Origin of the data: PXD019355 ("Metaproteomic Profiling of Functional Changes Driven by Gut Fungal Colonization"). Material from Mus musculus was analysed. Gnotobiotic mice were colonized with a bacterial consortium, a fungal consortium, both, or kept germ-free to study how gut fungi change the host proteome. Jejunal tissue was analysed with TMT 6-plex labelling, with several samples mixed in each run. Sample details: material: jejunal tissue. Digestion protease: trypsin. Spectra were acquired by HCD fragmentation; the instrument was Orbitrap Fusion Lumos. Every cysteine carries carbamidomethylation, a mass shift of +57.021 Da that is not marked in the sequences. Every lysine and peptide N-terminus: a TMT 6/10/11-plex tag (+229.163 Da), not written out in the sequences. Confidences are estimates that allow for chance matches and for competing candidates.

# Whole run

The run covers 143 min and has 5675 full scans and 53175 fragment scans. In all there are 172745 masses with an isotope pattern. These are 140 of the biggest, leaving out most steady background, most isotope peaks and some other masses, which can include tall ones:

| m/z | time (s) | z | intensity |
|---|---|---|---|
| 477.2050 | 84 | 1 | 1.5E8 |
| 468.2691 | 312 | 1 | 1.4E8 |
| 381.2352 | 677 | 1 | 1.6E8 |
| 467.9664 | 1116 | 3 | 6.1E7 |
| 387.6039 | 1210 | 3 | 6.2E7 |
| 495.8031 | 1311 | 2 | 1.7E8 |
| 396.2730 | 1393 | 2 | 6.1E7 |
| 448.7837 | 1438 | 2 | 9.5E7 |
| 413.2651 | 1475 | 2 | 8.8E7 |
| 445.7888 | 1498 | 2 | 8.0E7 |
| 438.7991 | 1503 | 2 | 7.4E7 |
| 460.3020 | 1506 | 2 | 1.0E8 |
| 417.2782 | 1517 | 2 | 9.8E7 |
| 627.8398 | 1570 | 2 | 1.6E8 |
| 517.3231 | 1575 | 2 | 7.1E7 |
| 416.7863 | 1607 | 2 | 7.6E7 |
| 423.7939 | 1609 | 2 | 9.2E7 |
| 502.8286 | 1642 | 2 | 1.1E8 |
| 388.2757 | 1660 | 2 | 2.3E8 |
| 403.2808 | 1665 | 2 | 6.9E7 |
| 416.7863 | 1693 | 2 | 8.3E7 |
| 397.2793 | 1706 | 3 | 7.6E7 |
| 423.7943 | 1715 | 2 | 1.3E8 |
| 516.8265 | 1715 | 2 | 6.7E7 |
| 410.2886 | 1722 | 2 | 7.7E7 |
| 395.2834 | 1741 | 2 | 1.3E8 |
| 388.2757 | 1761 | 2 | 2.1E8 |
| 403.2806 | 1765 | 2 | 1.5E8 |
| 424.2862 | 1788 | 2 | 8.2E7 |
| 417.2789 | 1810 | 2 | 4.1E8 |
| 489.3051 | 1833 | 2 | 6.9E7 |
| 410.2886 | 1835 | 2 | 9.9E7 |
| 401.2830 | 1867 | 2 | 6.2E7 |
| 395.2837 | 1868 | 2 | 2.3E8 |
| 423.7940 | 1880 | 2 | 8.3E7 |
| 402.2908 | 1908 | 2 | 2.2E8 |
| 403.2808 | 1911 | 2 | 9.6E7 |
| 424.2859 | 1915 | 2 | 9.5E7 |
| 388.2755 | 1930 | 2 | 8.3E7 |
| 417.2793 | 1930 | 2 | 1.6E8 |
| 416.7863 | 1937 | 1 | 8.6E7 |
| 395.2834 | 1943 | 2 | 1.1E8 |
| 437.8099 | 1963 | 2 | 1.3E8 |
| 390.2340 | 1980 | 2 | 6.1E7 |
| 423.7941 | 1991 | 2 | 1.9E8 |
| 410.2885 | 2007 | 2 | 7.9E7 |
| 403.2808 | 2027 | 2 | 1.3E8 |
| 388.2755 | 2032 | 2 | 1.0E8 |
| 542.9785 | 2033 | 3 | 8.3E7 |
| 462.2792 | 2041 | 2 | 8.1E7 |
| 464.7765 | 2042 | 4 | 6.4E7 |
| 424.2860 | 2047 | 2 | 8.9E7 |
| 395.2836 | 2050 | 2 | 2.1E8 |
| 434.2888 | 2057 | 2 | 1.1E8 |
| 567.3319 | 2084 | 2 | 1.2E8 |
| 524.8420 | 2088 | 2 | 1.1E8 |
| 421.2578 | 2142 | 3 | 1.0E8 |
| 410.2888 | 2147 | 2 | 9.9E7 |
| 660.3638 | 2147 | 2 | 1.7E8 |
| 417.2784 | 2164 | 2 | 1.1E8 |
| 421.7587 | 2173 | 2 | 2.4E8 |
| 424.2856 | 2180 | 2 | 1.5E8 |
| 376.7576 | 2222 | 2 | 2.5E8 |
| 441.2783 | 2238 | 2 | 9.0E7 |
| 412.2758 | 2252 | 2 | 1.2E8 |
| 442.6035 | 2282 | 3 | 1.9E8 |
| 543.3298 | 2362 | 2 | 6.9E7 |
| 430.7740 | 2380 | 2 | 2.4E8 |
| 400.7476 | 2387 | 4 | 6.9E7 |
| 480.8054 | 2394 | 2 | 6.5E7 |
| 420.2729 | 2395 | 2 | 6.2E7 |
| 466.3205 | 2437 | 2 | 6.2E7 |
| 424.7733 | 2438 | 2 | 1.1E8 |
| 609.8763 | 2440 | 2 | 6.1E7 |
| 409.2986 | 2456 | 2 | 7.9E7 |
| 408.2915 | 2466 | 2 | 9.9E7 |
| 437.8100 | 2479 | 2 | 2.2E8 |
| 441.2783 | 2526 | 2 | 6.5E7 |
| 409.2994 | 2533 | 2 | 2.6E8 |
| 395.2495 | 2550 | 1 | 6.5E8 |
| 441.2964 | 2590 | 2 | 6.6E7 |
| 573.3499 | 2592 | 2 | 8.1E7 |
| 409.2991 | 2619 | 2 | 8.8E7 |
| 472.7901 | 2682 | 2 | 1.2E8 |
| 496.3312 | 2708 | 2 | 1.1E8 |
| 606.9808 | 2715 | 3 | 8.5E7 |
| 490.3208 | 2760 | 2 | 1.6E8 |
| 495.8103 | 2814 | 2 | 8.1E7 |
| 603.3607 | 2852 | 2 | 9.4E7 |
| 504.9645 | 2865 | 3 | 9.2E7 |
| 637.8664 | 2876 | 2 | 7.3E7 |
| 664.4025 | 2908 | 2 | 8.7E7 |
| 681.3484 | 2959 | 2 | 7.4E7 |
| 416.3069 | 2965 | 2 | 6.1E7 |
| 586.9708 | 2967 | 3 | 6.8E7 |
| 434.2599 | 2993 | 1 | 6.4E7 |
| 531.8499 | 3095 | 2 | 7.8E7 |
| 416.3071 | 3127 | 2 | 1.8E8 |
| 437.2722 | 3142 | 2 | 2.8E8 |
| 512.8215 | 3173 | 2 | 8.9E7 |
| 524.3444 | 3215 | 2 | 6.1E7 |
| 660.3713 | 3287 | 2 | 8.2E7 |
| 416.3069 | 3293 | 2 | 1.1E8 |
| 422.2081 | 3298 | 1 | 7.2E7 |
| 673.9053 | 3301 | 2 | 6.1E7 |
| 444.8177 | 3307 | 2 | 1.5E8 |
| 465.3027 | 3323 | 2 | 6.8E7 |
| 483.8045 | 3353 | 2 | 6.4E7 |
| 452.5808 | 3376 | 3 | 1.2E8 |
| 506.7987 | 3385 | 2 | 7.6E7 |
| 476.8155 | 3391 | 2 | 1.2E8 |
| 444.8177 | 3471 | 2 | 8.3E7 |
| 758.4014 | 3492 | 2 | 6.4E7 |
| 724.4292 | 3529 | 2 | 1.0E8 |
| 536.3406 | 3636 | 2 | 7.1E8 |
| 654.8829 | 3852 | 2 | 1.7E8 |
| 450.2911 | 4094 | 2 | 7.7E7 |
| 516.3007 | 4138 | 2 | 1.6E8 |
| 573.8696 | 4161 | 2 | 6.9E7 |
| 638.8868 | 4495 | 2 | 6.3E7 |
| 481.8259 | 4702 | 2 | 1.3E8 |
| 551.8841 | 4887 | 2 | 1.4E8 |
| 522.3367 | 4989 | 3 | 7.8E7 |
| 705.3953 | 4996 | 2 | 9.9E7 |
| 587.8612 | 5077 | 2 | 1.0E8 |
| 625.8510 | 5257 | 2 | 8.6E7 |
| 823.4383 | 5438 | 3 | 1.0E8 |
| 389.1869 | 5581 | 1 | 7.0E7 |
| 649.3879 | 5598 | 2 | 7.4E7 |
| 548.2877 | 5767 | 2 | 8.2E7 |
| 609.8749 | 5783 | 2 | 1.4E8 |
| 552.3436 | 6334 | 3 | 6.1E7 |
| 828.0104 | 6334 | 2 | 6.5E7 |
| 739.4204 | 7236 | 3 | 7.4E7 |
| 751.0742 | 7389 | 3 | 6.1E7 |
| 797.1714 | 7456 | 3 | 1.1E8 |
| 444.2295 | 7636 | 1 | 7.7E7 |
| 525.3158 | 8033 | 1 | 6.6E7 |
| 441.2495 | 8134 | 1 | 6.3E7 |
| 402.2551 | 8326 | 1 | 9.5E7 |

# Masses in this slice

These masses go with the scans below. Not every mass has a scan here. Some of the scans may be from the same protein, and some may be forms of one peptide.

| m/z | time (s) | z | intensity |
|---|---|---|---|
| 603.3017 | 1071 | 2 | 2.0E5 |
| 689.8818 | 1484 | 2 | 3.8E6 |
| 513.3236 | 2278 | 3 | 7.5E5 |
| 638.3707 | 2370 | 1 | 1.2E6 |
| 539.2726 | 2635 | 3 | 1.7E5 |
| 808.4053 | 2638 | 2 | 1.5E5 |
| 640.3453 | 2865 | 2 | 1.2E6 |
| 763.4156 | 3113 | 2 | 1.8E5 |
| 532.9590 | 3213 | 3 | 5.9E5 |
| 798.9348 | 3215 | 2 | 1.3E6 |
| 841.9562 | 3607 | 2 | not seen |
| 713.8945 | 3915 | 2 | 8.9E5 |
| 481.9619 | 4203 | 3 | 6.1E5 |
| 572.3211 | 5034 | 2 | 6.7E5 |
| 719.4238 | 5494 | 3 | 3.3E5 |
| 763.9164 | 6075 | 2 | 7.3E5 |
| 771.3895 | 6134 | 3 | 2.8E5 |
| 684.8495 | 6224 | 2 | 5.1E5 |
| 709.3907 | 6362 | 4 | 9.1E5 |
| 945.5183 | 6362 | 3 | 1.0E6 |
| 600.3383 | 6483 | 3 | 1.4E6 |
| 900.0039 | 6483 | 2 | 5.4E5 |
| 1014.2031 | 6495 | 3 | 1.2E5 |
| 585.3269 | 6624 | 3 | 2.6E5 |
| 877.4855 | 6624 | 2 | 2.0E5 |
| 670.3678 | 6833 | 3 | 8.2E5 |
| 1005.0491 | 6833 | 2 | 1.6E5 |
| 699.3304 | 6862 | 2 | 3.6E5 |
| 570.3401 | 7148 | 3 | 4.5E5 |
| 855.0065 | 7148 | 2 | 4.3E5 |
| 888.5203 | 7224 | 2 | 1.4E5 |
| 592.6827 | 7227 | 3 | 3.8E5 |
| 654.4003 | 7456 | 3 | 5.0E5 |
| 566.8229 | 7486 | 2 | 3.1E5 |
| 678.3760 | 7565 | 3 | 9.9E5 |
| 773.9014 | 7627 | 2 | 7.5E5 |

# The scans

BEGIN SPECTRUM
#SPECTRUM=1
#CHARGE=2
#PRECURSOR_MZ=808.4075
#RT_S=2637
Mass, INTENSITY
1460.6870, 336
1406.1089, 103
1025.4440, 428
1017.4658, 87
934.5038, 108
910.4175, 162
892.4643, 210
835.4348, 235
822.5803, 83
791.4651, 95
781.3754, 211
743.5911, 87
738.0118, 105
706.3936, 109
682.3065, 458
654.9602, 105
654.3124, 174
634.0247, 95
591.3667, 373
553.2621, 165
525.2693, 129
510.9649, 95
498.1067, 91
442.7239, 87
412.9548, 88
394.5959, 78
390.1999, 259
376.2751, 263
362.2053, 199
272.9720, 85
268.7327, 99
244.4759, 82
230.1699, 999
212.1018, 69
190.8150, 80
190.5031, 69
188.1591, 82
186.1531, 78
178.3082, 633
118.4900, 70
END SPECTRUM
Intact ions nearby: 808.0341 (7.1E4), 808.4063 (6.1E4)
Peak annotations: tag ion at 230.1699, a1 at 362.2053, y1 at 376.2751, b1 at 390.1999, a2 at 525.2693, b2 at 553.2621, y3 at 591.3667, a3 at 654.3124, b3 at 682.3065, y4 at 706.3936, b4 at 781.3754, y5 at 835.4348, b5 at 910.4175, y6 at 934.5038, b6 at 1025.4440
Candidate: CYEVEDSQK (secure)

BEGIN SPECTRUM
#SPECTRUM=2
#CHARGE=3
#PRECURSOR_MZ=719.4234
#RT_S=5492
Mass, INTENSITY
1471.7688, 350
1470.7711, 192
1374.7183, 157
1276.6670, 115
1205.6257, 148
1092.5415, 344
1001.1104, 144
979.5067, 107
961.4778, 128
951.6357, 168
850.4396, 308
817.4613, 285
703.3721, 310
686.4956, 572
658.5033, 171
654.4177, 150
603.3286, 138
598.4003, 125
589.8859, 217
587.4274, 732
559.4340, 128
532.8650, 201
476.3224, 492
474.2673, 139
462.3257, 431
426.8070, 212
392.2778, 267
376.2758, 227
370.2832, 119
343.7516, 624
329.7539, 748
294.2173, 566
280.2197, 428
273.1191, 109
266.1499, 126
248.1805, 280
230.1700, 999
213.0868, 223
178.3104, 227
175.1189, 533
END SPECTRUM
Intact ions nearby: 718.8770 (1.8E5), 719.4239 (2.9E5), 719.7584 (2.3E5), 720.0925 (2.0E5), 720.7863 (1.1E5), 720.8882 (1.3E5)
Peak annotations: y1 at 175.1189, tag ion at 230.1700, internal PPA at 266.1499, y2-NH3 at 273.1191, b1(2+) at 294.2173, b2(2+) at 343.7516, b3(2+) at 392.2778, y4 at 474.2673, b5(2+) at 476.3224, b6(2+) at 532.8650, a1 at 559.4340, b1 at 587.4274, b7(2+) at 589.8859, a2 at 658.5033, b2 at 686.4956, y6 at 703.3721, y7 at 850.4396, b5 at 951.6357, y8-NH3 at 961.4778, y9 at 1092.5415, y10 at 1205.6257, y11 at 1276.6670, y13 at 1470.7711
Candidate: KVPPAINQFTQALDR (secure)

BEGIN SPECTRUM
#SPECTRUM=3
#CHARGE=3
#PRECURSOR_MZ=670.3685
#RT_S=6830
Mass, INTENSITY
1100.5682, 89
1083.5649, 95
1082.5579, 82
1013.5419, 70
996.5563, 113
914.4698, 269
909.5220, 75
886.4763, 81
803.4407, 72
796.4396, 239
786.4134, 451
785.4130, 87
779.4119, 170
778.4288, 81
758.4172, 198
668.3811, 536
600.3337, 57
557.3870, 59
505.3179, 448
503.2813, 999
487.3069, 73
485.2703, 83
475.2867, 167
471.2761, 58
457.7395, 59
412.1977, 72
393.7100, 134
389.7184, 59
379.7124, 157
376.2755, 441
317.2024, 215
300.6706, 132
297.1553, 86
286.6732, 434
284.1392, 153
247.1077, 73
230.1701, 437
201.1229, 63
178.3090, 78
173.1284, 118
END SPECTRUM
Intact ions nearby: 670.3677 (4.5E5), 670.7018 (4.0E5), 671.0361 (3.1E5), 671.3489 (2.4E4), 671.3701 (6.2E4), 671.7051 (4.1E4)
Peak annotations: internal SL-CO at 173.1284, internal SL at 201.1229, tag ion at 230.1701, internal WP at 284.1392, b1 at 317.2024, y1 at 376.2755, y4-H2O(2+) at 389.7184, internal PWQ at 412.1977, a2 at 475.2867, b2-H2O at 485.2703, y2-H2O at 487.3069, b2 at 503.2813, y2 at 505.3179, b3 at 600.3337, y3 at 668.3811, a4 at 758.4172, y4-H2O at 778.4288, y4-NH3 at 779.4119, b4 at 786.4134, y4 at 796.4396, a5 at 886.4763, y5 at 909.5220, b5 at 914.4698, y6 at 996.5563, b6 at 1013.5419, b7-H2O at 1082.5579, b7-H2O M+1 at 1083.5649, b7 at 1100.5682
Candidate: SWPWQVSLQYEK (secure)

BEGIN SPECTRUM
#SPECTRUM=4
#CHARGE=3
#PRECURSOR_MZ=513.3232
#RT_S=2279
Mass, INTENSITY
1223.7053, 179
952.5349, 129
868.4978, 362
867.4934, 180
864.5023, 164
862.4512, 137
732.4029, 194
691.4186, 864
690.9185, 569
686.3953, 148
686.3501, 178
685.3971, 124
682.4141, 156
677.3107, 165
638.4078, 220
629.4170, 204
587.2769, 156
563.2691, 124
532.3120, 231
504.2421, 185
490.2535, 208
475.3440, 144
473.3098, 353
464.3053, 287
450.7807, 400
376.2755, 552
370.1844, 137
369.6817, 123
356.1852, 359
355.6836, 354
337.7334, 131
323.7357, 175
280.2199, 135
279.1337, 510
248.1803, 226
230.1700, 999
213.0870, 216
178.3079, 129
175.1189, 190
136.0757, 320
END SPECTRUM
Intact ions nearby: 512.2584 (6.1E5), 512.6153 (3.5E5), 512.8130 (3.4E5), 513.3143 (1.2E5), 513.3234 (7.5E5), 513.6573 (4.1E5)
Peak annotations: immonium Y at 136.0757, tag ion at 230.1700, b2(2+) at 337.7334, y1 at 376.2755, b4(2+) at 450.7807, y2 at 475.3440, b5(2+) at 532.3120, y3 at 638.4078, y5 at 864.5023
Candidate: KSPEYVK (secure)

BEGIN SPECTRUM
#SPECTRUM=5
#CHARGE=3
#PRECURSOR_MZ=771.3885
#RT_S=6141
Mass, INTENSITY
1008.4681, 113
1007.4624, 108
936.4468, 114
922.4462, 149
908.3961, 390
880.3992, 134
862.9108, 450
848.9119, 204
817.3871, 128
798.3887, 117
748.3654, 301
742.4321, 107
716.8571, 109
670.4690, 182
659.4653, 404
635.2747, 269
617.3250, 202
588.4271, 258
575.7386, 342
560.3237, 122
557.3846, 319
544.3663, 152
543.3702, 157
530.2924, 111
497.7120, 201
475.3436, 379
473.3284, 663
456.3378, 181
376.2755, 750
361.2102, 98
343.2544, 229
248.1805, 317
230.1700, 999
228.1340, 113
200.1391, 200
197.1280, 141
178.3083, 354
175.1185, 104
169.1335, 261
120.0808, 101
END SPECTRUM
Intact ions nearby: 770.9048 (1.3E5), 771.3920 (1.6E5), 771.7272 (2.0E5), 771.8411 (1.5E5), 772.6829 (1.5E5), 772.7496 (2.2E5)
Peak annotations: tag ion at 230.1700, y1 at 376.2755, y2 at 475.3436, b2 at 530.2924, y3 at 588.4271, b3 at 617.3250, y4 at 659.4653, b4 at 748.3654, a5 at 880.3992, b5 at 908.3961, b6 at 1007.4624, b6 M+1 at 1008.4681
Candidate: WNSMCVSCGNDIALVK (secure)

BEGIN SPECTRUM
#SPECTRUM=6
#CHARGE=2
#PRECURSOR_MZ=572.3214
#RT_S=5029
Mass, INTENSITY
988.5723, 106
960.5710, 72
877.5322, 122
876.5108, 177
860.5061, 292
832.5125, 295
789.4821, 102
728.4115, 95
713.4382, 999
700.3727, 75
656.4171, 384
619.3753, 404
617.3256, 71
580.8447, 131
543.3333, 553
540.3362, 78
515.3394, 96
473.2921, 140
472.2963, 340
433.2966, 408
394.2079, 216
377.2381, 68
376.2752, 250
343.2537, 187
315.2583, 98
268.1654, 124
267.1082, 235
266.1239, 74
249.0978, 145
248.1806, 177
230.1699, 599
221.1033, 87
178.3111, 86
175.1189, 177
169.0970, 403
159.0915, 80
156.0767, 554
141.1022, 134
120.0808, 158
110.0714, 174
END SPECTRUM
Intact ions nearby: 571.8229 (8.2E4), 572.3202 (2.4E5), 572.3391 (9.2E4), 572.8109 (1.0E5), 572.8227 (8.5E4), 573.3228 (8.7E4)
Peak annotations: immonium H at 110.0714, immonium F at 120.0808, y1 at 156.0767, tag ion at 230.1699, y2-H2O at 266.1239, y2-NH3 at 267.1082, a1 at 315.2583, b1 at 343.2537, b2 at 472.2963, a3 at 515.3394, b3 at 543.3333, b4 at 656.4171, b5 at 713.4382, a6 at 832.5125, b6 at 860.5061, a7 at 960.5710, b7 at 988.5723
Candidate: LEALGFQH (secure)

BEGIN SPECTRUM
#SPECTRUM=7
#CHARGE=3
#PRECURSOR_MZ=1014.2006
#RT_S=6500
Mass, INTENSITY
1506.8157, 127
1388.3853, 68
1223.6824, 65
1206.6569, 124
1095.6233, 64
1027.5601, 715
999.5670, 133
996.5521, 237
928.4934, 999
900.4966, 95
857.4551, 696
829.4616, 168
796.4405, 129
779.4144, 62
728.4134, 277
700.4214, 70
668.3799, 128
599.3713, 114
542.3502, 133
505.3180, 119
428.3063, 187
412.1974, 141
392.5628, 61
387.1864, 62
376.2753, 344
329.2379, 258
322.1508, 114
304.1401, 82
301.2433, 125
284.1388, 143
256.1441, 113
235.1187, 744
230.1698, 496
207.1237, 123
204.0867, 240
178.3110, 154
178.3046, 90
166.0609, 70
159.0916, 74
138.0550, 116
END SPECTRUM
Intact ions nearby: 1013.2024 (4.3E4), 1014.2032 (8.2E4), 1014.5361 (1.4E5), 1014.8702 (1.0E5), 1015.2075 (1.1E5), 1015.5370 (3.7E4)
Against scan 3, the neutral mass is about 1031.50 Da heavier. Recurring here: scan 3's y1, y2, y3, y4 and y6.
Peak annotations: immonium W at 159.0916, internal PH-CO at 207.1237, tag ion at 230.1698, internal PH at 235.1187, internal WP-CO at 256.1441, internal WP at 284.1388, a1 at 301.2433, internal PHS-H2O at 304.1401, internal PHS at 322.1508, b1 at 329.2379, y1 at 376.2753, internal PWQ at 412.1974, b2 at 428.3063, y2 at 505.3180, b3 at 542.3502, b4 at 599.3713, y3 at 668.3799, a5 at 700.4214, b5 at 728.4134, y4-NH3 at 779.4144, y4 at 796.4405, a6 at 829.4616, b6 at 857.4551, a7 at 900.4966, b7 at 928.4934, y6 at 996.5521, a8 at 999.5670, b8 at 1027.5601, y7 at 1095.6233, y8-NH3 at 1206.6569, y8 at 1223.6824, y10 at 1506.8157
Candidate: VVNGEEAVPHSWPWQVSLQYEK (secure)

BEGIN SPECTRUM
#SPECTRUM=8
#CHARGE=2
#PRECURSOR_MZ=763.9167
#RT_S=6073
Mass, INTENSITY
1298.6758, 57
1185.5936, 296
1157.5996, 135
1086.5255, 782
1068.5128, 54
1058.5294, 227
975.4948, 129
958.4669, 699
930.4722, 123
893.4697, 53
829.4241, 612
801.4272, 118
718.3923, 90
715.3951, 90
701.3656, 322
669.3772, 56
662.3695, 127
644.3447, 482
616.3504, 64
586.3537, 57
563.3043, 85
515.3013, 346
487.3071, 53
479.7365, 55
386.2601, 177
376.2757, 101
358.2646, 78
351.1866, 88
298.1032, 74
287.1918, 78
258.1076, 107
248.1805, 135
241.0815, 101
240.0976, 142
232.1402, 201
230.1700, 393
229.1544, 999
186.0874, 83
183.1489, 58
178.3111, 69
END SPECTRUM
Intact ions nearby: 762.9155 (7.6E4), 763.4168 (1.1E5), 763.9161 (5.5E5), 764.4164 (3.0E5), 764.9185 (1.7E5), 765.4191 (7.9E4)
Peak annotations: internal GQ at 186.0874, y2 at 229.1544, tag ion at 230.1700, internal QE-H2O at 240.0976, internal QE at 258.1076, b1 at 287.1918, a2 at 358.2646, b2 at 386.2601, a3 at 487.3071, b3 at 515.3013, a4 at 616.3504, b4 at 644.3447, b5 at 701.3656, a6 at 801.4272, b6 at 829.4241, a7 at 930.4722, b7 at 958.4669, a8 at 1058.5294, b8-H2O at 1068.5128, b8 at 1086.5255, a9 at 1157.5996, b9 at 1185.5936, b10 at 1298.6758
Candidate: GVEEGQEQVIPI (secure)

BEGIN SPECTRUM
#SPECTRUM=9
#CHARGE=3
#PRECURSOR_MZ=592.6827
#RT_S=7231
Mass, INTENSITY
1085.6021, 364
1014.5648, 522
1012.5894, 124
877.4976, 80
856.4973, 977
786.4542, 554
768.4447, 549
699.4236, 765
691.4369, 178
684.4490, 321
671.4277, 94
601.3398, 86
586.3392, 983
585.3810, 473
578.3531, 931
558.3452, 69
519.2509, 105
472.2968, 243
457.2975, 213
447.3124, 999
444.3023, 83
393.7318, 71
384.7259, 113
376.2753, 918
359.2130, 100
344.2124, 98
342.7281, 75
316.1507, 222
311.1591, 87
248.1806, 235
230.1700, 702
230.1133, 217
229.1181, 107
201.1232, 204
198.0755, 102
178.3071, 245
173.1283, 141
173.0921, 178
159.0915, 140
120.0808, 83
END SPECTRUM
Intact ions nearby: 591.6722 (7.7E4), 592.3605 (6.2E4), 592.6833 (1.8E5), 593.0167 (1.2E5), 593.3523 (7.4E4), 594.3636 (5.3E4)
Peak annotations: internal IS-CO at 173.1283, internal IS at 201.1232, internal ID at 229.1181, tag ion at 230.1700, internal SID at 316.1507, b1 at 344.2124, y1 at 376.2753, y2 at 447.3124, b2 at 457.2975, a3 at 558.3452, y3 at 578.3531, b3 at 586.3392, a4 at 671.4277, y4 at 691.4369, b4 at 699.4236, b5-H2O at 768.4447, b5 at 786.4542, y6 at 877.4976, b7 at 1014.5648, b8 at 1085.6021
Candidate: NLEISIDALMAK (secure)

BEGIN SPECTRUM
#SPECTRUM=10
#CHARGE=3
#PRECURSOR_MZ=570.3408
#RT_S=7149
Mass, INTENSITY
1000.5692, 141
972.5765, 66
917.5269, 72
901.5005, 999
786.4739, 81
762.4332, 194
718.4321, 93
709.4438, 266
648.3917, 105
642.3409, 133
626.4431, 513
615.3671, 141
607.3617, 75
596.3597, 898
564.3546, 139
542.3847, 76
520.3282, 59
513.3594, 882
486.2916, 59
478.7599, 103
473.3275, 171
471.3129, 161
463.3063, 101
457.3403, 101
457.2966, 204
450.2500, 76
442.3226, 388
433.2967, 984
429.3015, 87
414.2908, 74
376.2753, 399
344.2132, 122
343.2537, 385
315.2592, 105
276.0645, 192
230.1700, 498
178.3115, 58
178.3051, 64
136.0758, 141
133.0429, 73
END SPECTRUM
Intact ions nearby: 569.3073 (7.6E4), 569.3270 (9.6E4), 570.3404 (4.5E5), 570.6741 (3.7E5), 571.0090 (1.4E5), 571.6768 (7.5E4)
Peak annotations: immonium C(cam) at 133.0429, immonium Y at 136.0758, tag ion at 230.1700, internal CD at 276.0645, a1 at 315.2592, b1 at 343.2537, y1 at 376.2753, y2 at 433.2967, b2 at 442.3226, b3 at 513.3594, y3 at 596.3597, b4 at 626.4431, y4 at 709.4438, b5 at 786.4739, b6 at 901.5005, a7 at 972.5765, b7 at 1000.5692
Candidate: LVALCDVLYGK (secure)

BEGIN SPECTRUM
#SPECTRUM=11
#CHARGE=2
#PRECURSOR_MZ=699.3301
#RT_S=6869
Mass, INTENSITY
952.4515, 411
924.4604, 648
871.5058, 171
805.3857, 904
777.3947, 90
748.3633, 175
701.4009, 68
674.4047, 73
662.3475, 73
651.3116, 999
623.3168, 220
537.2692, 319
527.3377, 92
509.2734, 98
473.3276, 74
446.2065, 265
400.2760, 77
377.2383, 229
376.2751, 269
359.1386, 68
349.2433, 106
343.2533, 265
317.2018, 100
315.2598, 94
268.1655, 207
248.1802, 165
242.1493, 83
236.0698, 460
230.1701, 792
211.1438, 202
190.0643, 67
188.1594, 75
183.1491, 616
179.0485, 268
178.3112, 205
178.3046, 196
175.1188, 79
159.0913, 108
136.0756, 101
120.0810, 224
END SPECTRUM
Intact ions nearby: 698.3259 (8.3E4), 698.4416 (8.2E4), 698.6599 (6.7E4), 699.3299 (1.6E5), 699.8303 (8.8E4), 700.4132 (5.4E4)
Peak annotations: immonium F at 120.0810, y1 at 179.0485, internal PI-CO at 183.1491, internal PI at 211.1438, tag ion at 230.1701, y2 at 236.0698, internal PIG at 268.1655, a1 at 349.2433, b1 at 377.2383, y4 at 446.2065, a2 at 509.2734, b2 at 537.2692, a3 at 623.3168, b3 at 651.3116, b4 at 748.3633, a5 at 777.3947, b5 at 805.3857, a6 at 924.4604, b6 at 952.4515
Candidate: FCNPGFPIGC (secure)

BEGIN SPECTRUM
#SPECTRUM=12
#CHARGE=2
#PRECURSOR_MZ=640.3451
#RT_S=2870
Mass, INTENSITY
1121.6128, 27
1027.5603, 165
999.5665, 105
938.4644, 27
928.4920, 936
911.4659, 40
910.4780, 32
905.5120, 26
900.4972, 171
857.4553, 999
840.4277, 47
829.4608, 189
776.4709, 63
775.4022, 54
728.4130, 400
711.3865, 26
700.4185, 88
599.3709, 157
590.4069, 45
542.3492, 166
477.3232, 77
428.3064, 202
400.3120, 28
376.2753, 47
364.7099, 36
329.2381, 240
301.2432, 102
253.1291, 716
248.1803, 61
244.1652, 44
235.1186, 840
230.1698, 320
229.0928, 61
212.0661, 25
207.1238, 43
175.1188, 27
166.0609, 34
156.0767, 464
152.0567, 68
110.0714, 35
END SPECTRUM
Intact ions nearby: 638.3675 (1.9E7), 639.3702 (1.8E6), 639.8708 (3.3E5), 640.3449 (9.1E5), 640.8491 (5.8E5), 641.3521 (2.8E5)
Relative to scan 7, the neutral mass is about 1760.90 Da lighter. Shared peaks include that scan's b1, b2, b3, b4, b5, b6, b7 and b8.
Peak annotations: immonium H at 110.0714, y1 at 156.0767, tag ion at 230.1698, y2-H2O at 235.1186, y2 at 253.1291, a1 at 301.2432, b1 at 329.2381, a2 at 400.3120, b2 at 428.3064, b3 at 542.3492, b4 at 599.3709, a5 at 700.4185, b5-NH3 at 711.3865, b5 at 728.4130, a6 at 829.4608, b6-NH3 at 840.4277, b6 at 857.4553, a7 at 900.4972, b7-H2O at 910.4780, b7-NH3 at 911.4659, b7 at 928.4920, a8 at 999.5665, b8 at 1027.5603
Candidate: VVNGEEAVPH (secure)

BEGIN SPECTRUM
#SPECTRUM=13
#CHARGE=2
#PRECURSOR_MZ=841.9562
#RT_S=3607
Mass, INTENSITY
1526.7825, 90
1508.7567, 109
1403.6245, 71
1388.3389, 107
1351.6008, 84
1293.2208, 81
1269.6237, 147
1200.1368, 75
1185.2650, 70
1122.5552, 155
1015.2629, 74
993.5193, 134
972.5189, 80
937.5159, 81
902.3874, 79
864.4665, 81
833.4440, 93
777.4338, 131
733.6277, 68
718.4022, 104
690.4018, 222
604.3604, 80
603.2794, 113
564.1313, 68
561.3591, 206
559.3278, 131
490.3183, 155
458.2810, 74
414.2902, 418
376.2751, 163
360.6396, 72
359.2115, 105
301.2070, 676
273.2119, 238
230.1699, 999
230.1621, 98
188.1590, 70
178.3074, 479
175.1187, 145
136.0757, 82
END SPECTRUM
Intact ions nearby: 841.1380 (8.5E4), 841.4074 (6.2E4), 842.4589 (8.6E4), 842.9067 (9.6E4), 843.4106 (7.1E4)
Peak annotations: tag ion at 230.1699, a1 at 273.2119, b1 at 301.2070, y1 at 376.2751, b2 at 414.2902, y2 at 490.3183, b3 at 561.3591, y3 at 604.3604, b4 at 690.4018, y4 at 718.4022, b5 at 777.4338, precursor-NH3(2+) at 833.4440, b6 at 864.4665, y7 at 993.5193, y8 at 1122.5552, y9 at 1269.6237
Candidate: ALFESSTNNNK (secure)

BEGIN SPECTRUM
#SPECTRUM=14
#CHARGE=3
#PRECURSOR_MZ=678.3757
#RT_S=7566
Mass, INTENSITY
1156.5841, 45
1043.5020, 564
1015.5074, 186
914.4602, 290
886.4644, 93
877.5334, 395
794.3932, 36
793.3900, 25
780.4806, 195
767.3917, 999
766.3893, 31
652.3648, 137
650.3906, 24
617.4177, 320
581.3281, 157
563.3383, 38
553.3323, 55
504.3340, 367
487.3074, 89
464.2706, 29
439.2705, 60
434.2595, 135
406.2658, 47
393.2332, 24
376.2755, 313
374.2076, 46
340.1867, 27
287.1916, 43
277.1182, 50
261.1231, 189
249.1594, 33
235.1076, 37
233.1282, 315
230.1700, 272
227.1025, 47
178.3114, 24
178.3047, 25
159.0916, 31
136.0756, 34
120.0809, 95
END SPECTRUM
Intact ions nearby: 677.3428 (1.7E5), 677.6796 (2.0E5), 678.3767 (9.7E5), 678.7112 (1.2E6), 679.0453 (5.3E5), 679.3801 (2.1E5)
Peak annotations: immonium F at 120.0809, immonium Y at 136.0756, tag ion at 230.1700, internal PY-CO at 233.1282, internal PY at 261.1231, internal FE at 277.1182, b1 at 287.1916, internal EIP at 340.1867, internal IPY at 374.2076, y1 at 376.2755, a2 at 406.2658, b2 at 434.2595, y5(2+) at 439.2705, y2-NH3 at 487.3074, y2 at 504.3340, a3 at 553.3323, b3 at 581.3281, y3 at 617.4177, b4 at 652.3648, b5 at 767.3917, y4 at 780.4806, y5 at 877.5334, a6 at 886.4644, b6 at 914.4602, a7 at 1015.5074, b7 at 1043.5020, b8 at 1156.5841
Candidate: GFFADFEIPYLQK (secure)

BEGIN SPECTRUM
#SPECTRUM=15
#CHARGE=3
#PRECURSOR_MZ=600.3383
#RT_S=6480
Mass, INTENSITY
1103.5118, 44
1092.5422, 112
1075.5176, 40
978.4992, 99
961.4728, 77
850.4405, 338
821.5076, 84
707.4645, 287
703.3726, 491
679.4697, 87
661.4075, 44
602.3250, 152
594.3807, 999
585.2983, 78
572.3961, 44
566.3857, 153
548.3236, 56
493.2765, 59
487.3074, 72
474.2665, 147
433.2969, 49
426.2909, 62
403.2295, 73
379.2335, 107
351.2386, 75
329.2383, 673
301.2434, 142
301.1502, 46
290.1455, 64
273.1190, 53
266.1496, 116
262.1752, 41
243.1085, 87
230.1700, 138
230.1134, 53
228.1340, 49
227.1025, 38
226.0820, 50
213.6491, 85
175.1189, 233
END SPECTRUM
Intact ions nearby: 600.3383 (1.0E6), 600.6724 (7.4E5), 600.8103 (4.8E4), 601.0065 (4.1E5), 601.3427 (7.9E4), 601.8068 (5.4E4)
Relative to scan 2, this peptide measures about 357.26 Da lighter. The peaks in common include scan 2's y1, y4, y6, y7 and y9. Shifted by that mass: scan 2's b2 to 329.2383 (b1 here), b5 to 594.3807 (b4 here).
Peak annotations: y1 at 175.1189, internal IN at 228.1340, internal TQ at 230.1134, tag ion at 230.1700, internal NQ at 243.1085, internal PPA at 266.1496, y2-NH3 at 273.1190, y2 at 290.1455, internal TQA at 301.1502, a1 at 301.2434, b1 at 329.2383, internal PPAI at 379.2335, y3 at 403.2295, b2 at 426.2909, y4 at 474.2665, internal PPAIN at 493.2765, a4 at 566.3857, y5-NH3 at 585.2983, b4 at 594.3807, y5 at 602.3250, a5 at 679.4697, y6 at 703.3726, b5 at 707.4645, b6 at 821.5076, y7 at 850.4405, y8-NH3 at 961.4728, y8 at 978.4992, y9-NH3 at 1075.5176, y9 at 1092.5422
Candidate: VPPAINQFTQALDR (secure)

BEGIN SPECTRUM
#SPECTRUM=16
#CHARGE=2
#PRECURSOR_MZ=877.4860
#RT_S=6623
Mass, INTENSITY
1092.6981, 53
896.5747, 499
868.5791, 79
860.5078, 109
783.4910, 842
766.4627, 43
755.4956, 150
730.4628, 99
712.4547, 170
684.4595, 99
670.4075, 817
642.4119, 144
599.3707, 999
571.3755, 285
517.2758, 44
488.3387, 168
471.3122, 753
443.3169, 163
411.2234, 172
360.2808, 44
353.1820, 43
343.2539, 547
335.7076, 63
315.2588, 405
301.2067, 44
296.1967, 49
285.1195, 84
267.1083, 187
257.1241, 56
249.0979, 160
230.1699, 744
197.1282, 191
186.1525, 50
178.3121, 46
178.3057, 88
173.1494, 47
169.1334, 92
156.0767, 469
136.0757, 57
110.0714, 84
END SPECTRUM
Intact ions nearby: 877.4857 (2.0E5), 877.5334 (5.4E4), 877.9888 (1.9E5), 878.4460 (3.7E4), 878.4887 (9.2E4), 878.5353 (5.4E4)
Peak annotations: immonium H at 110.0714, immonium Y at 136.0757, y1 at 156.0767, internal PV-CO at 169.1334, internal PV at 197.1282, tag ion at 230.1699, internal QQ at 257.1241, y2-H2O at 267.1083, y2 at 285.1195, internal PVV at 296.1967, a1 at 315.2588, b1 at 343.2539, internal PVVD at 411.2234, a2 at 443.3169, b2 at 471.3122, a3 at 571.3755, b3 at 599.3707, a4 at 642.4119, b4 at 670.4075, a5 at 755.4956, b5-NH3 at 766.4627, b5 at 783.4910, a6 at 868.5791, b6 at 896.5747, b8 at 1092.6981
Candidate: LQQALLPVVDYEH (secure)

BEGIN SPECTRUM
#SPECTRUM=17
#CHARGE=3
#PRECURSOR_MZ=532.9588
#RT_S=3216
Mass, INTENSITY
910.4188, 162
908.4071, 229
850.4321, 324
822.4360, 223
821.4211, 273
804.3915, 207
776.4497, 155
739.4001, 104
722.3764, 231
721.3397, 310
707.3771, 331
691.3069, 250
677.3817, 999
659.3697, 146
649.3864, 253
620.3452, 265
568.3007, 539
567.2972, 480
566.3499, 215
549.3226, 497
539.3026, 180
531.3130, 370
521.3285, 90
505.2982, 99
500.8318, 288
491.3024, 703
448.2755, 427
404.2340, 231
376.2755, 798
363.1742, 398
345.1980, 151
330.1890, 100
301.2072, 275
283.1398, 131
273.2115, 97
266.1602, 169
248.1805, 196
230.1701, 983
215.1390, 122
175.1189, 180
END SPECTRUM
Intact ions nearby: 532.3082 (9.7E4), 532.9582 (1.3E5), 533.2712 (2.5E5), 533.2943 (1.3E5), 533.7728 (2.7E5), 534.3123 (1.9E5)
Peak annotations: tag ion at 230.1701, a1 at 273.2115, b1 at 301.2072, y1 at 376.2755, b2 at 448.2755, y2 at 491.3024, a3 at 521.3285, b3-H2O at 531.3130, b3 at 549.3226, y3 at 620.3452, a4 at 649.3864, b4-H2O at 659.3697, b4 at 677.3817, y4 at 707.3771, b5 at 776.4497, y5-NH3 at 804.3915, y5 at 821.4211
Candidate: AFTQVNSEDK (secure)

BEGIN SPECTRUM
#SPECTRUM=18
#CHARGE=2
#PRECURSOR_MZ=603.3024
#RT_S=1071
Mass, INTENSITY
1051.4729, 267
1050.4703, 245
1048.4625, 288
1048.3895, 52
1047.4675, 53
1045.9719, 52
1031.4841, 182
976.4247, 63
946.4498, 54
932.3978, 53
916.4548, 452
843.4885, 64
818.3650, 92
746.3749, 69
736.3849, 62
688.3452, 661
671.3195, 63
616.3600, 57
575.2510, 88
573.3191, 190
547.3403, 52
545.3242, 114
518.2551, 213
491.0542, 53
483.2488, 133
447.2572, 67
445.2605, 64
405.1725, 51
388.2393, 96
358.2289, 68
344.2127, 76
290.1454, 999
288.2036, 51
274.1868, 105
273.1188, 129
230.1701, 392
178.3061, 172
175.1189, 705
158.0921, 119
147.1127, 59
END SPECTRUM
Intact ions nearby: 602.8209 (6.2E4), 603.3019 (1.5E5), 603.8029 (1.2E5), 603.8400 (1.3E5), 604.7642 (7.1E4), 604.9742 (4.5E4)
Peak annotations: y1-NH3 at 158.0921, y1 at 175.1189, tag ion at 230.1701, y2-NH3 at 273.1188, y2 at 290.1454, b2 at 388.2393, y3 at 405.1725, b3 at 445.2605, y4 at 518.2551, a4 at 545.3242, b4 at 573.3191, b5-NH3 at 671.3195, b5 at 688.3452, y7 at 818.3650, b7 at 916.4548, b8 at 1031.4841
Candidate: GTGQDIDDR (secure)

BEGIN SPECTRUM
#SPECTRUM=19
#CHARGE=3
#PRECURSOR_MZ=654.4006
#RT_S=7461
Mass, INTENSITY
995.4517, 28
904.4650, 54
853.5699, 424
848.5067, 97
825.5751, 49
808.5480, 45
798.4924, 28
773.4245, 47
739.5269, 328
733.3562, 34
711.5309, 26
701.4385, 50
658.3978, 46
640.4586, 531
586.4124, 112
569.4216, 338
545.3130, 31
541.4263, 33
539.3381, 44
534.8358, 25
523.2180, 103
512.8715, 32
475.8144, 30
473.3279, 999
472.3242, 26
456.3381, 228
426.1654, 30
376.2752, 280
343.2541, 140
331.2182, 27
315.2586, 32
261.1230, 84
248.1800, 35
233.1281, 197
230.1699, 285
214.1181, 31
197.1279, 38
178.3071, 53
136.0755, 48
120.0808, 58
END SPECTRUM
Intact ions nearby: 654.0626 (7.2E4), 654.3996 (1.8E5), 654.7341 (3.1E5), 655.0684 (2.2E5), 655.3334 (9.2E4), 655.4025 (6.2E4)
Peak annotations: immonium F at 120.0808, immonium Y at 136.0755, internal VN at 214.1181, tag ion at 230.1699, internal PY-CO at 233.1281, internal PY at 261.1230, a1 at 315.2586, b1 at 343.2541, y1 at 376.2752, internal YFD at 426.1654, b2 at 456.3381, y2 at 473.3279, internal PYFD at 523.2180, a3 at 541.4263, b3 at 569.4216, y3 at 586.4124, b4 at 640.4586, y4 at 701.4385, a5 at 711.5309, internal PYFDIP at 733.3562, b5 at 739.5269, a6 at 825.5751, y5 at 848.5067, b6 at 853.5699
Candidate: ILIAVNPYFDIPK (secure)

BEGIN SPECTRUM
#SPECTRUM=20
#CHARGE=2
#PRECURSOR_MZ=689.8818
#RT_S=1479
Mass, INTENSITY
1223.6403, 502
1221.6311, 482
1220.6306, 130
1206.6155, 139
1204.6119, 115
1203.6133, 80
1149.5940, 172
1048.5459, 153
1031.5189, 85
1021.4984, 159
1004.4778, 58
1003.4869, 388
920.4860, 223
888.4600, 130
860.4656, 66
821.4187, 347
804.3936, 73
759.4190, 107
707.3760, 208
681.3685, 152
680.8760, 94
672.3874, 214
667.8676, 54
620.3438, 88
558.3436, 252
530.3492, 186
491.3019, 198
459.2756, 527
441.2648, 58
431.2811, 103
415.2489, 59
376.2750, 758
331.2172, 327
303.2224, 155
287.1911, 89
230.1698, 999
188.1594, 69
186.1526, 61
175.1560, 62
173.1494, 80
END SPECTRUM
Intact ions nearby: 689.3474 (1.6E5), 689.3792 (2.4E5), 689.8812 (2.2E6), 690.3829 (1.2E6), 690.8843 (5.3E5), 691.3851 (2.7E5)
Against scan 17, the neutral mass is about 218.11 Da lighter. The peaks in common include scan 17's y1, y2, y3, y4 and y5. Moved by the same mass: that scan's b3 to 331.2172 (b1 here), b4 to 459.2756 (b2 here), b5 to 558.3436 (b3 here).
Peak annotations: tag ion at 230.1698, a1 at 303.2224, b1 at 331.2172, y1 at 376.2750, a2 at 431.2811, b2-H2O at 441.2648, b2 at 459.2756, y2 at 491.3019, a3 at 530.3492, b3 at 558.3436, y3 at 620.3438, b4 at 672.3874, precursor-H2O(2+) at 680.8760, precursor-NH3(2+) at 681.3685, y4 at 707.3760, b5 at 759.4190, y5-NH3 at 804.3936, y5 at 821.4187, a6 at 860.4656, b6 at 888.4600, y6 at 920.4860, b7 at 1003.4869, y7-NH3 at 1031.5189, y7 at 1048.5459
Candidate: TQVNSEDK (secure)

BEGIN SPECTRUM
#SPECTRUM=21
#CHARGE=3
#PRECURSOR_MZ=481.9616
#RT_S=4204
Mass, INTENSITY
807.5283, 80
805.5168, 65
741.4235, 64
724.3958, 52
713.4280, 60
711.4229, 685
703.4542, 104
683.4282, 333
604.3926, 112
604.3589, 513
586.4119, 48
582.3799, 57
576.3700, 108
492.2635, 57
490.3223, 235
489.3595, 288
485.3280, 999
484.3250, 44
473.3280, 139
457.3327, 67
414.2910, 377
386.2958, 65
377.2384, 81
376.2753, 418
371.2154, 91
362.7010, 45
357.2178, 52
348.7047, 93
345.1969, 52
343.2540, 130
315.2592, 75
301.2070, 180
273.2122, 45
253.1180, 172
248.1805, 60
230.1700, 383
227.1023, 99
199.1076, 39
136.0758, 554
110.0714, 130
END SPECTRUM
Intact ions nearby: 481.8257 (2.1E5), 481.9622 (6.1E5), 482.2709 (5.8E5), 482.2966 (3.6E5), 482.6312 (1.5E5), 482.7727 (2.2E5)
Peak annotations: immonium H at 110.0714, tag ion at 230.1700, a1 at 315.2592, b1 at 343.2540, b4-NH3(2+) at 362.7010, b4(2+) at 371.2154, y1 at 376.2753, y2 at 489.3595, b2 at 490.3223, a3 at 576.3700, b3 at 604.3589, y4 at 703.4542, a4 at 713.4280, b4-NH3 at 724.3958, b4 at 741.4235
Candidate: IFNHVDIK (secure)

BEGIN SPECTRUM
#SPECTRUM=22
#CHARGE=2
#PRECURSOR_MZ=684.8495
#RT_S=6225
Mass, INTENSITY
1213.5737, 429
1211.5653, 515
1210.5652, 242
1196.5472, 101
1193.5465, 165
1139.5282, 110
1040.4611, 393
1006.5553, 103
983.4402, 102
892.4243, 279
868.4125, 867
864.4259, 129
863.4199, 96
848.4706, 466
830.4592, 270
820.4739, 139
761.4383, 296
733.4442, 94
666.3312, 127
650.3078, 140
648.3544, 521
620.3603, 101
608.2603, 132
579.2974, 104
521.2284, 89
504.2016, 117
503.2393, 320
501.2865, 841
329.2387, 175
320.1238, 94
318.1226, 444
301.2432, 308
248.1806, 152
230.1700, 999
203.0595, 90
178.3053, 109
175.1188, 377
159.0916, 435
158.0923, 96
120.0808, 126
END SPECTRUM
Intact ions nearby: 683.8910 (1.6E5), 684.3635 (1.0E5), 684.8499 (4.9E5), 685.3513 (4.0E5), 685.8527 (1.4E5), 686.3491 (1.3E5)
Peak annotations: immonium F at 120.0808, y1-NH3 at 158.0923, immonium W at 159.0916, y1 at 175.1188, tag ion at 230.1700, a1 at 301.2432, y2-NH3 at 318.1226, internal GDF at 320.1238, b1 at 329.2387, b3 at 501.2865, y3-NH3 at 504.2016, y3 at 521.2284, y4 at 608.2603, a4 at 620.3603, b4 at 648.3544, a5 at 733.4442, b5 at 761.4383, a6 at 820.4739, b6-H2O at 830.4592, b6 at 848.4706, y6 at 868.4125, y7 at 983.4402, y8 at 1040.4611
Candidate: VGDFLSWCR (secure)

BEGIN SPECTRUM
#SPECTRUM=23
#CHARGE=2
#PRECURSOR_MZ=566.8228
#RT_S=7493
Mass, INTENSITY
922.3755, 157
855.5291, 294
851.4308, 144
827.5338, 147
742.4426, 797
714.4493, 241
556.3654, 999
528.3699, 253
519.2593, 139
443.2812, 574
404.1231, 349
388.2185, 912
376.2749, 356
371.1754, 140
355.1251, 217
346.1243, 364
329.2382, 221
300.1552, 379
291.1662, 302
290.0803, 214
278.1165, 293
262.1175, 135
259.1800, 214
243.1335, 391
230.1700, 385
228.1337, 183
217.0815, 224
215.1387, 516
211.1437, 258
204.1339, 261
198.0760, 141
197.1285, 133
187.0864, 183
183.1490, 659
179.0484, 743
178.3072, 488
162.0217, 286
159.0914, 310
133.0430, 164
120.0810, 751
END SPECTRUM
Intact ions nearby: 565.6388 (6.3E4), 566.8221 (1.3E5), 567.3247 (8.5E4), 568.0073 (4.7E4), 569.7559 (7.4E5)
Peak annotations: immonium C(cam) at 133.0430, immonium W at 159.0914, y1 at 179.0484, tag ion at 230.1700, y2 at 278.1165, b1 at 329.2382, b2 at 443.2812, a3 at 528.3699, b3 at 556.3654, a4 at 714.4493, b4 at 742.4426, a5 at 827.5338, b5 at 855.5291
Candidate: VNLWLVC (secure)

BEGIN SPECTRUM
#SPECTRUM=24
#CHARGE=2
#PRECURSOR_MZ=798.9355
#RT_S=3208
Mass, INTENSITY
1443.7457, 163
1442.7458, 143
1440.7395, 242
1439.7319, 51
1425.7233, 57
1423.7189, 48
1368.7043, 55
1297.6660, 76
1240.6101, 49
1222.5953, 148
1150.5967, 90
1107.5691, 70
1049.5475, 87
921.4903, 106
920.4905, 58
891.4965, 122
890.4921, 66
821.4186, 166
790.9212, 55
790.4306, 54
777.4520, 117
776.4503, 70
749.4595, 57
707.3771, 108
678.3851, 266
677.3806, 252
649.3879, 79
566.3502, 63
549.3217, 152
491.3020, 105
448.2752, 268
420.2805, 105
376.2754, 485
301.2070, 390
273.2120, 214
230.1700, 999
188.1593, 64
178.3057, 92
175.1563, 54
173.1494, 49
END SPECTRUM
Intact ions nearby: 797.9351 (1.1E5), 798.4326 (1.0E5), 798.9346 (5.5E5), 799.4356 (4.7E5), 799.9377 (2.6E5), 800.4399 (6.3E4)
Same neutral mass as scan 17, in a different charge state and at about the same time. Shared peaks include scan 17's b2, b3, b4, b5, y1, y2, y4 and y5.
Peak annotations: tag ion at 230.1700, a1 at 273.2120, b1 at 301.2070, y1 at 376.2754, a2 at 420.2805, b2 at 448.2752, y2 at 491.3020, b3 at 549.3217, a4 at 649.3879, b4 at 677.3806, y4 at 707.3771, b5 at 776.4503, y5 at 821.4186, b6 at 890.4921, y6 at 920.4905
Candidate: AFTQVNSEDK (secure)

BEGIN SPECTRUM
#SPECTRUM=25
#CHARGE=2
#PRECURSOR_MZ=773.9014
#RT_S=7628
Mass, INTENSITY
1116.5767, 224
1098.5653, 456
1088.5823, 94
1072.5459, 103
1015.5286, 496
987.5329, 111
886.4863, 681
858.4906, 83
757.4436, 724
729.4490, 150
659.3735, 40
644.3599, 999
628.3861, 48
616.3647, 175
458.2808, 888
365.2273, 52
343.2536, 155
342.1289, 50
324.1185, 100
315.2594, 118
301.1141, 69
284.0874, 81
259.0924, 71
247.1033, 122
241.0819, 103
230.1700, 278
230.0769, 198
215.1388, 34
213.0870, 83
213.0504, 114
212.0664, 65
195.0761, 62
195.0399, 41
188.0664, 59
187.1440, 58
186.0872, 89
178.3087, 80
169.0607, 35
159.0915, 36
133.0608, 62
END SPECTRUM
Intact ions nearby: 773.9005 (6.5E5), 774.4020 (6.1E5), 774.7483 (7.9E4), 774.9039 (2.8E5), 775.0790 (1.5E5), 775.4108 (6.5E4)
Peak annotations: y1 at 133.0608, immonium W at 159.0915, internal AN at 186.0872, internal TI-CO at 187.1440, internal TI at 215.1388, y2-NH3 at 230.0769, tag ion at 230.1700, internal EE-H2O at 241.0819, y2 at 247.1033, internal EE at 259.0924, y3-NH3 at 301.1141, a1 at 315.2594, b1 at 343.2536, b2 at 458.2808, a3 at 616.3647, b3 at 644.3599, a4 at 729.4490, b4 at 757.4436, a5 at 858.4906, b5 at 886.4863, a6 at 987.5329, b6 at 1015.5286, a7 at 1088.5823, b7-H2O at 1098.5653, b7 at 1116.5767
Candidate: IDWIEETIANN (secure)

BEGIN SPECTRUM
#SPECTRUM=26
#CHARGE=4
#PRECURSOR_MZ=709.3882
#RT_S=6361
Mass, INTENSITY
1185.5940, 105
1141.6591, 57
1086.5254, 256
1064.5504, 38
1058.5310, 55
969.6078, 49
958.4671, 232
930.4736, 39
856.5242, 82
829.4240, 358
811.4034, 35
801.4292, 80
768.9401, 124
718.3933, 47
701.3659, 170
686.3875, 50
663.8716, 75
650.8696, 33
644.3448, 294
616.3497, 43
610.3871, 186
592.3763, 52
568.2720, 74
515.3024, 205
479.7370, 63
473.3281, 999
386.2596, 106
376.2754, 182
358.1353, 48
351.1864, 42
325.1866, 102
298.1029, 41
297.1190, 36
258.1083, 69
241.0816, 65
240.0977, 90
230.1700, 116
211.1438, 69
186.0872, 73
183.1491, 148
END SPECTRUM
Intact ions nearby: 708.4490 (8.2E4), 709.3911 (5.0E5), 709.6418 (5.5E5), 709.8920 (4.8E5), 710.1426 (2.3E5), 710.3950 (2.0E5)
Relative to scan 8, this peptide measures about 1307.70 Da heavier. The peaks in common include that scan's b2, b3, b4, b5, b6, b7, b8 and b9.
Peak annotations: internal IP-CO at 183.1491, internal GQ at 186.0872, internal IP at 211.1438, tag ion at 230.1700, internal QE-H2O at 240.0977, internal QE at 258.1083, internal PIN at 325.1866, internal NAGD at 358.1353, y1 at 376.2754, b2 at 386.2596, y2 at 473.3281, b3 at 515.3024, internal PINAGD at 568.2720, y3-H2O at 592.3763, y3 at 610.3871, a4 at 616.3497, b4 at 644.3448, y10(2+) at 663.8716, b5 at 701.3659, y12(2+) at 768.9401, a6 at 801.4292, b6 at 829.4240, y5 at 856.5242, a7 at 930.4736, b7 at 958.4671, y6 at 969.6078, a8 at 1058.5310, b8 at 1086.5254, y8 at 1141.6591, b9 at 1185.5940
Candidate: GVEEGQEQVIPINAGDLFVHPK (secure)

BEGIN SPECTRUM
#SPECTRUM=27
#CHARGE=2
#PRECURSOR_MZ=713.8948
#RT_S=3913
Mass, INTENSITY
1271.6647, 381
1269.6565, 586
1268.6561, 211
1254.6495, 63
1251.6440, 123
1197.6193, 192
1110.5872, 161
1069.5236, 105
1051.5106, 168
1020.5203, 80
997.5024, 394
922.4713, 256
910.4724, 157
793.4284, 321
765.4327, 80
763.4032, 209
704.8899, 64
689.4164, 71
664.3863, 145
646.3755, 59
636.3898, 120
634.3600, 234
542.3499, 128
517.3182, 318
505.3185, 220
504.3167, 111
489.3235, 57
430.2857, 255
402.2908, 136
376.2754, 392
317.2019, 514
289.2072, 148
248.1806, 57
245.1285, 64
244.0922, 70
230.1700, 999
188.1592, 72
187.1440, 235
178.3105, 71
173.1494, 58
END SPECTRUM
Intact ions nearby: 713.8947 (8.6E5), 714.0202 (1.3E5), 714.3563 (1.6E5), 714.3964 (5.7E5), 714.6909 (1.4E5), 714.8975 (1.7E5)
Peak annotations: tag ion at 230.1700, a1 at 289.2072, b1 at 317.2019, y1 at 376.2754, a2 at 402.2908, b2 at 430.2857, a3 at 489.3235, y2 at 505.3185, b3 at 517.3182, y3 at 634.3600, a4 at 636.3898, b4-H2O at 646.3755, b4 at 664.3863, precursor-H2O(2+) at 704.8899, y4 at 763.4032, a5 at 765.4327, b5 at 793.4284, y5 at 910.4724, b6 at 922.4713, y6 at 997.5024, b7 at 1051.5106, y7 at 1110.5872
Candidate: SISFEEEK (secure)

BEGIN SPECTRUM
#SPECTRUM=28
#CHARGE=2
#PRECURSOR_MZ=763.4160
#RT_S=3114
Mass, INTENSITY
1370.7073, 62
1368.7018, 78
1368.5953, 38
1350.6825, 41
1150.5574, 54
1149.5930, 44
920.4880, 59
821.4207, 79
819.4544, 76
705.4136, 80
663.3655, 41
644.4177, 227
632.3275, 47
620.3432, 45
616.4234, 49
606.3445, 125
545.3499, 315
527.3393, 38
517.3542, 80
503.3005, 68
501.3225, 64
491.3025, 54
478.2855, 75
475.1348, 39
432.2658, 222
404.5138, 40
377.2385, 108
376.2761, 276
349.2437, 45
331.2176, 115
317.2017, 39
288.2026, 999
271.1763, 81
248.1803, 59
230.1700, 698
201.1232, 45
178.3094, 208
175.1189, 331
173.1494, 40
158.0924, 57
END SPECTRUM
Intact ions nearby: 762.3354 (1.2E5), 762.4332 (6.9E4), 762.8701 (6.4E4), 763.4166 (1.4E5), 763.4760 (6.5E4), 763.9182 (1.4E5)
Relative to scan 17, the neutral mass is about 71.04 Da lighter. The peaks in common include that scan's y1, y2, y3 and y5. Shifted by that mass: scan 17's b2 to 377.2385 (b1 here), b3 to 478.2855 (b2 here), b4 to 606.3445 (b3 here), b5 to 705.4136 (b4 here).
Peak annotations: tag ion at 230.1700, a1 at 349.2437, y1 at 376.2761, b1 at 377.2385, b2 at 478.2855, y2 at 491.3025, b3 at 606.3445, y3 at 620.3432, b4 at 705.4136, b5 at 819.4544, y5 at 821.4207, y6 at 920.4880, y8 at 1149.5930, b8 at 1150.5574
Candidate: FTQVNSEDK (secure)

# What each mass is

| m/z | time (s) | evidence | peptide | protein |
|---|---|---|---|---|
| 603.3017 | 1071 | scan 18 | GTGQDIDDR | Myo6 |
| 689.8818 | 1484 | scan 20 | TQVNSEDK | Rpl7a |
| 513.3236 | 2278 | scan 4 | KSPEYVK | Myo6 |
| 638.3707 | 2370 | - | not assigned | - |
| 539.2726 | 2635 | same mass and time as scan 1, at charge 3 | CYEVEDSQK | Tm9sf2 |
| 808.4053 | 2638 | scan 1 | CYEVEDSQK | Tm9sf2 |
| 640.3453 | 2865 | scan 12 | VVNGEEAVPH | Cela3b |
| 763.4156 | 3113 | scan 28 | FTQVNSEDK | Rpl7a |
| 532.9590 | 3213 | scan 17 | AFTQVNSEDK | Rpl7a |
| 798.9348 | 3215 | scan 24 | AFTQVNSEDK | Rpl7a |
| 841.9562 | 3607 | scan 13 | ALFESSTNNNK | Myo6 |
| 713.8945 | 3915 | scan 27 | SISFEEEK | Tm9sf2 |
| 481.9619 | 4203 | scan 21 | IFNHVDIK | Tm9sf2 |
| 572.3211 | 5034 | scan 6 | LEALGFQH | Bst1 |
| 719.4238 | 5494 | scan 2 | KVPPAINQFTQALDR | Rpl7a |
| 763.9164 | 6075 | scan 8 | GVEEGQEQVIPI | Cela3b |
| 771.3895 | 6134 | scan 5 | WNSMCVSCGNDIALVK | Cela3b |
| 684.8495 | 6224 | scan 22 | VGDFLSWCR | Bst1 |
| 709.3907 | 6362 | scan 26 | GVEEGQEQVIPINAGDLFVHPK | Cela3b |
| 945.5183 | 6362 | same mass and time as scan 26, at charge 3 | GVEEGQEQVIPINAGDLFVHPK | Cela3b |
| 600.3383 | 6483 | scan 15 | VPPAINQFTQALDR | Rpl7a |
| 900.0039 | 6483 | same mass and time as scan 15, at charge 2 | VPPAINQFTQALDR | Rpl7a |
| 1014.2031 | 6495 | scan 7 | VVNGEEAVPHSWPWQVSLQYEK | Cela3b |
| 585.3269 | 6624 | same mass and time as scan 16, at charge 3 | LQQALLPVVDYEH | Cela3b |
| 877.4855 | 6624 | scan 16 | LQQALLPVVDYEH | Cela3b |
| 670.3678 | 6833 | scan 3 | SWPWQVSLQYEK | Cela3b |
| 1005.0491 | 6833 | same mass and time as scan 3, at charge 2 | SWPWQVSLQYEK | Cela3b |
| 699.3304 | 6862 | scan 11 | FCNPGFPIGC | Tm9sf2 |
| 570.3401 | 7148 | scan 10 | LVALCDVLYGK | Bst1 |
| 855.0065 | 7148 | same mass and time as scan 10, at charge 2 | LVALCDVLYGK | Bst1 |
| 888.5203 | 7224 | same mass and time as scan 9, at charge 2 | NLEISIDALMAK | Myo6 |
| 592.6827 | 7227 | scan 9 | NLEISIDALMAK | Myo6 |
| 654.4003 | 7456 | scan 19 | ILIAVNPYFDIPK | Myo6 |
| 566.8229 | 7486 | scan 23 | VNLWLVC | Myo6 |
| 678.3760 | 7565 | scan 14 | GFFADFEIPYLQK | Bst1 |
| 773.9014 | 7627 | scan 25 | IDWIEETIANN | Cela3b |

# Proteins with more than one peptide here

- Scans 1, 11, 21 and 27: 4 peptides of Transmembrane 9 superfamily member 2 (Tm9sf2, P58021). These scans cover residues 163-181, 207-214 and 271-278 of its 662 residues.
- Scans 2, 15, 17, 20, 24 and 28: 5 peptides of Large ribosomal subunit protein eL8 (Rpl7a, P12970). These scans cover residues 75-89 and 203-212 of its 266 residues.
- Scans 3, 5, 7, 8, 12, 16, 25 and 26: 8 peptides of Chymotrypsin-like elastase family member 3B (Cela3b, Q9CQ52). These scans cover residues 28-49, 90-127, 174-186 and 259-269 of its 269 residues.
- Scans 4, 9, 13, 18, 19 and 23: 6 peptides of Unconventional myosin-VI (Myo6, Q64331). These scans cover residues 93-105, 173-181, 296-302, 619-629, 784-790 and 873-884 of its 1262 residues.
- Scans 6, 10, 14 and 22: 4 peptides of ADP-ribosyl cyclase/cyclic ADP-ribose hydrolase 2 (Bst1, Q64277). These scans cover residues 119-138, 197-209 and 243-250 of its 311 residues.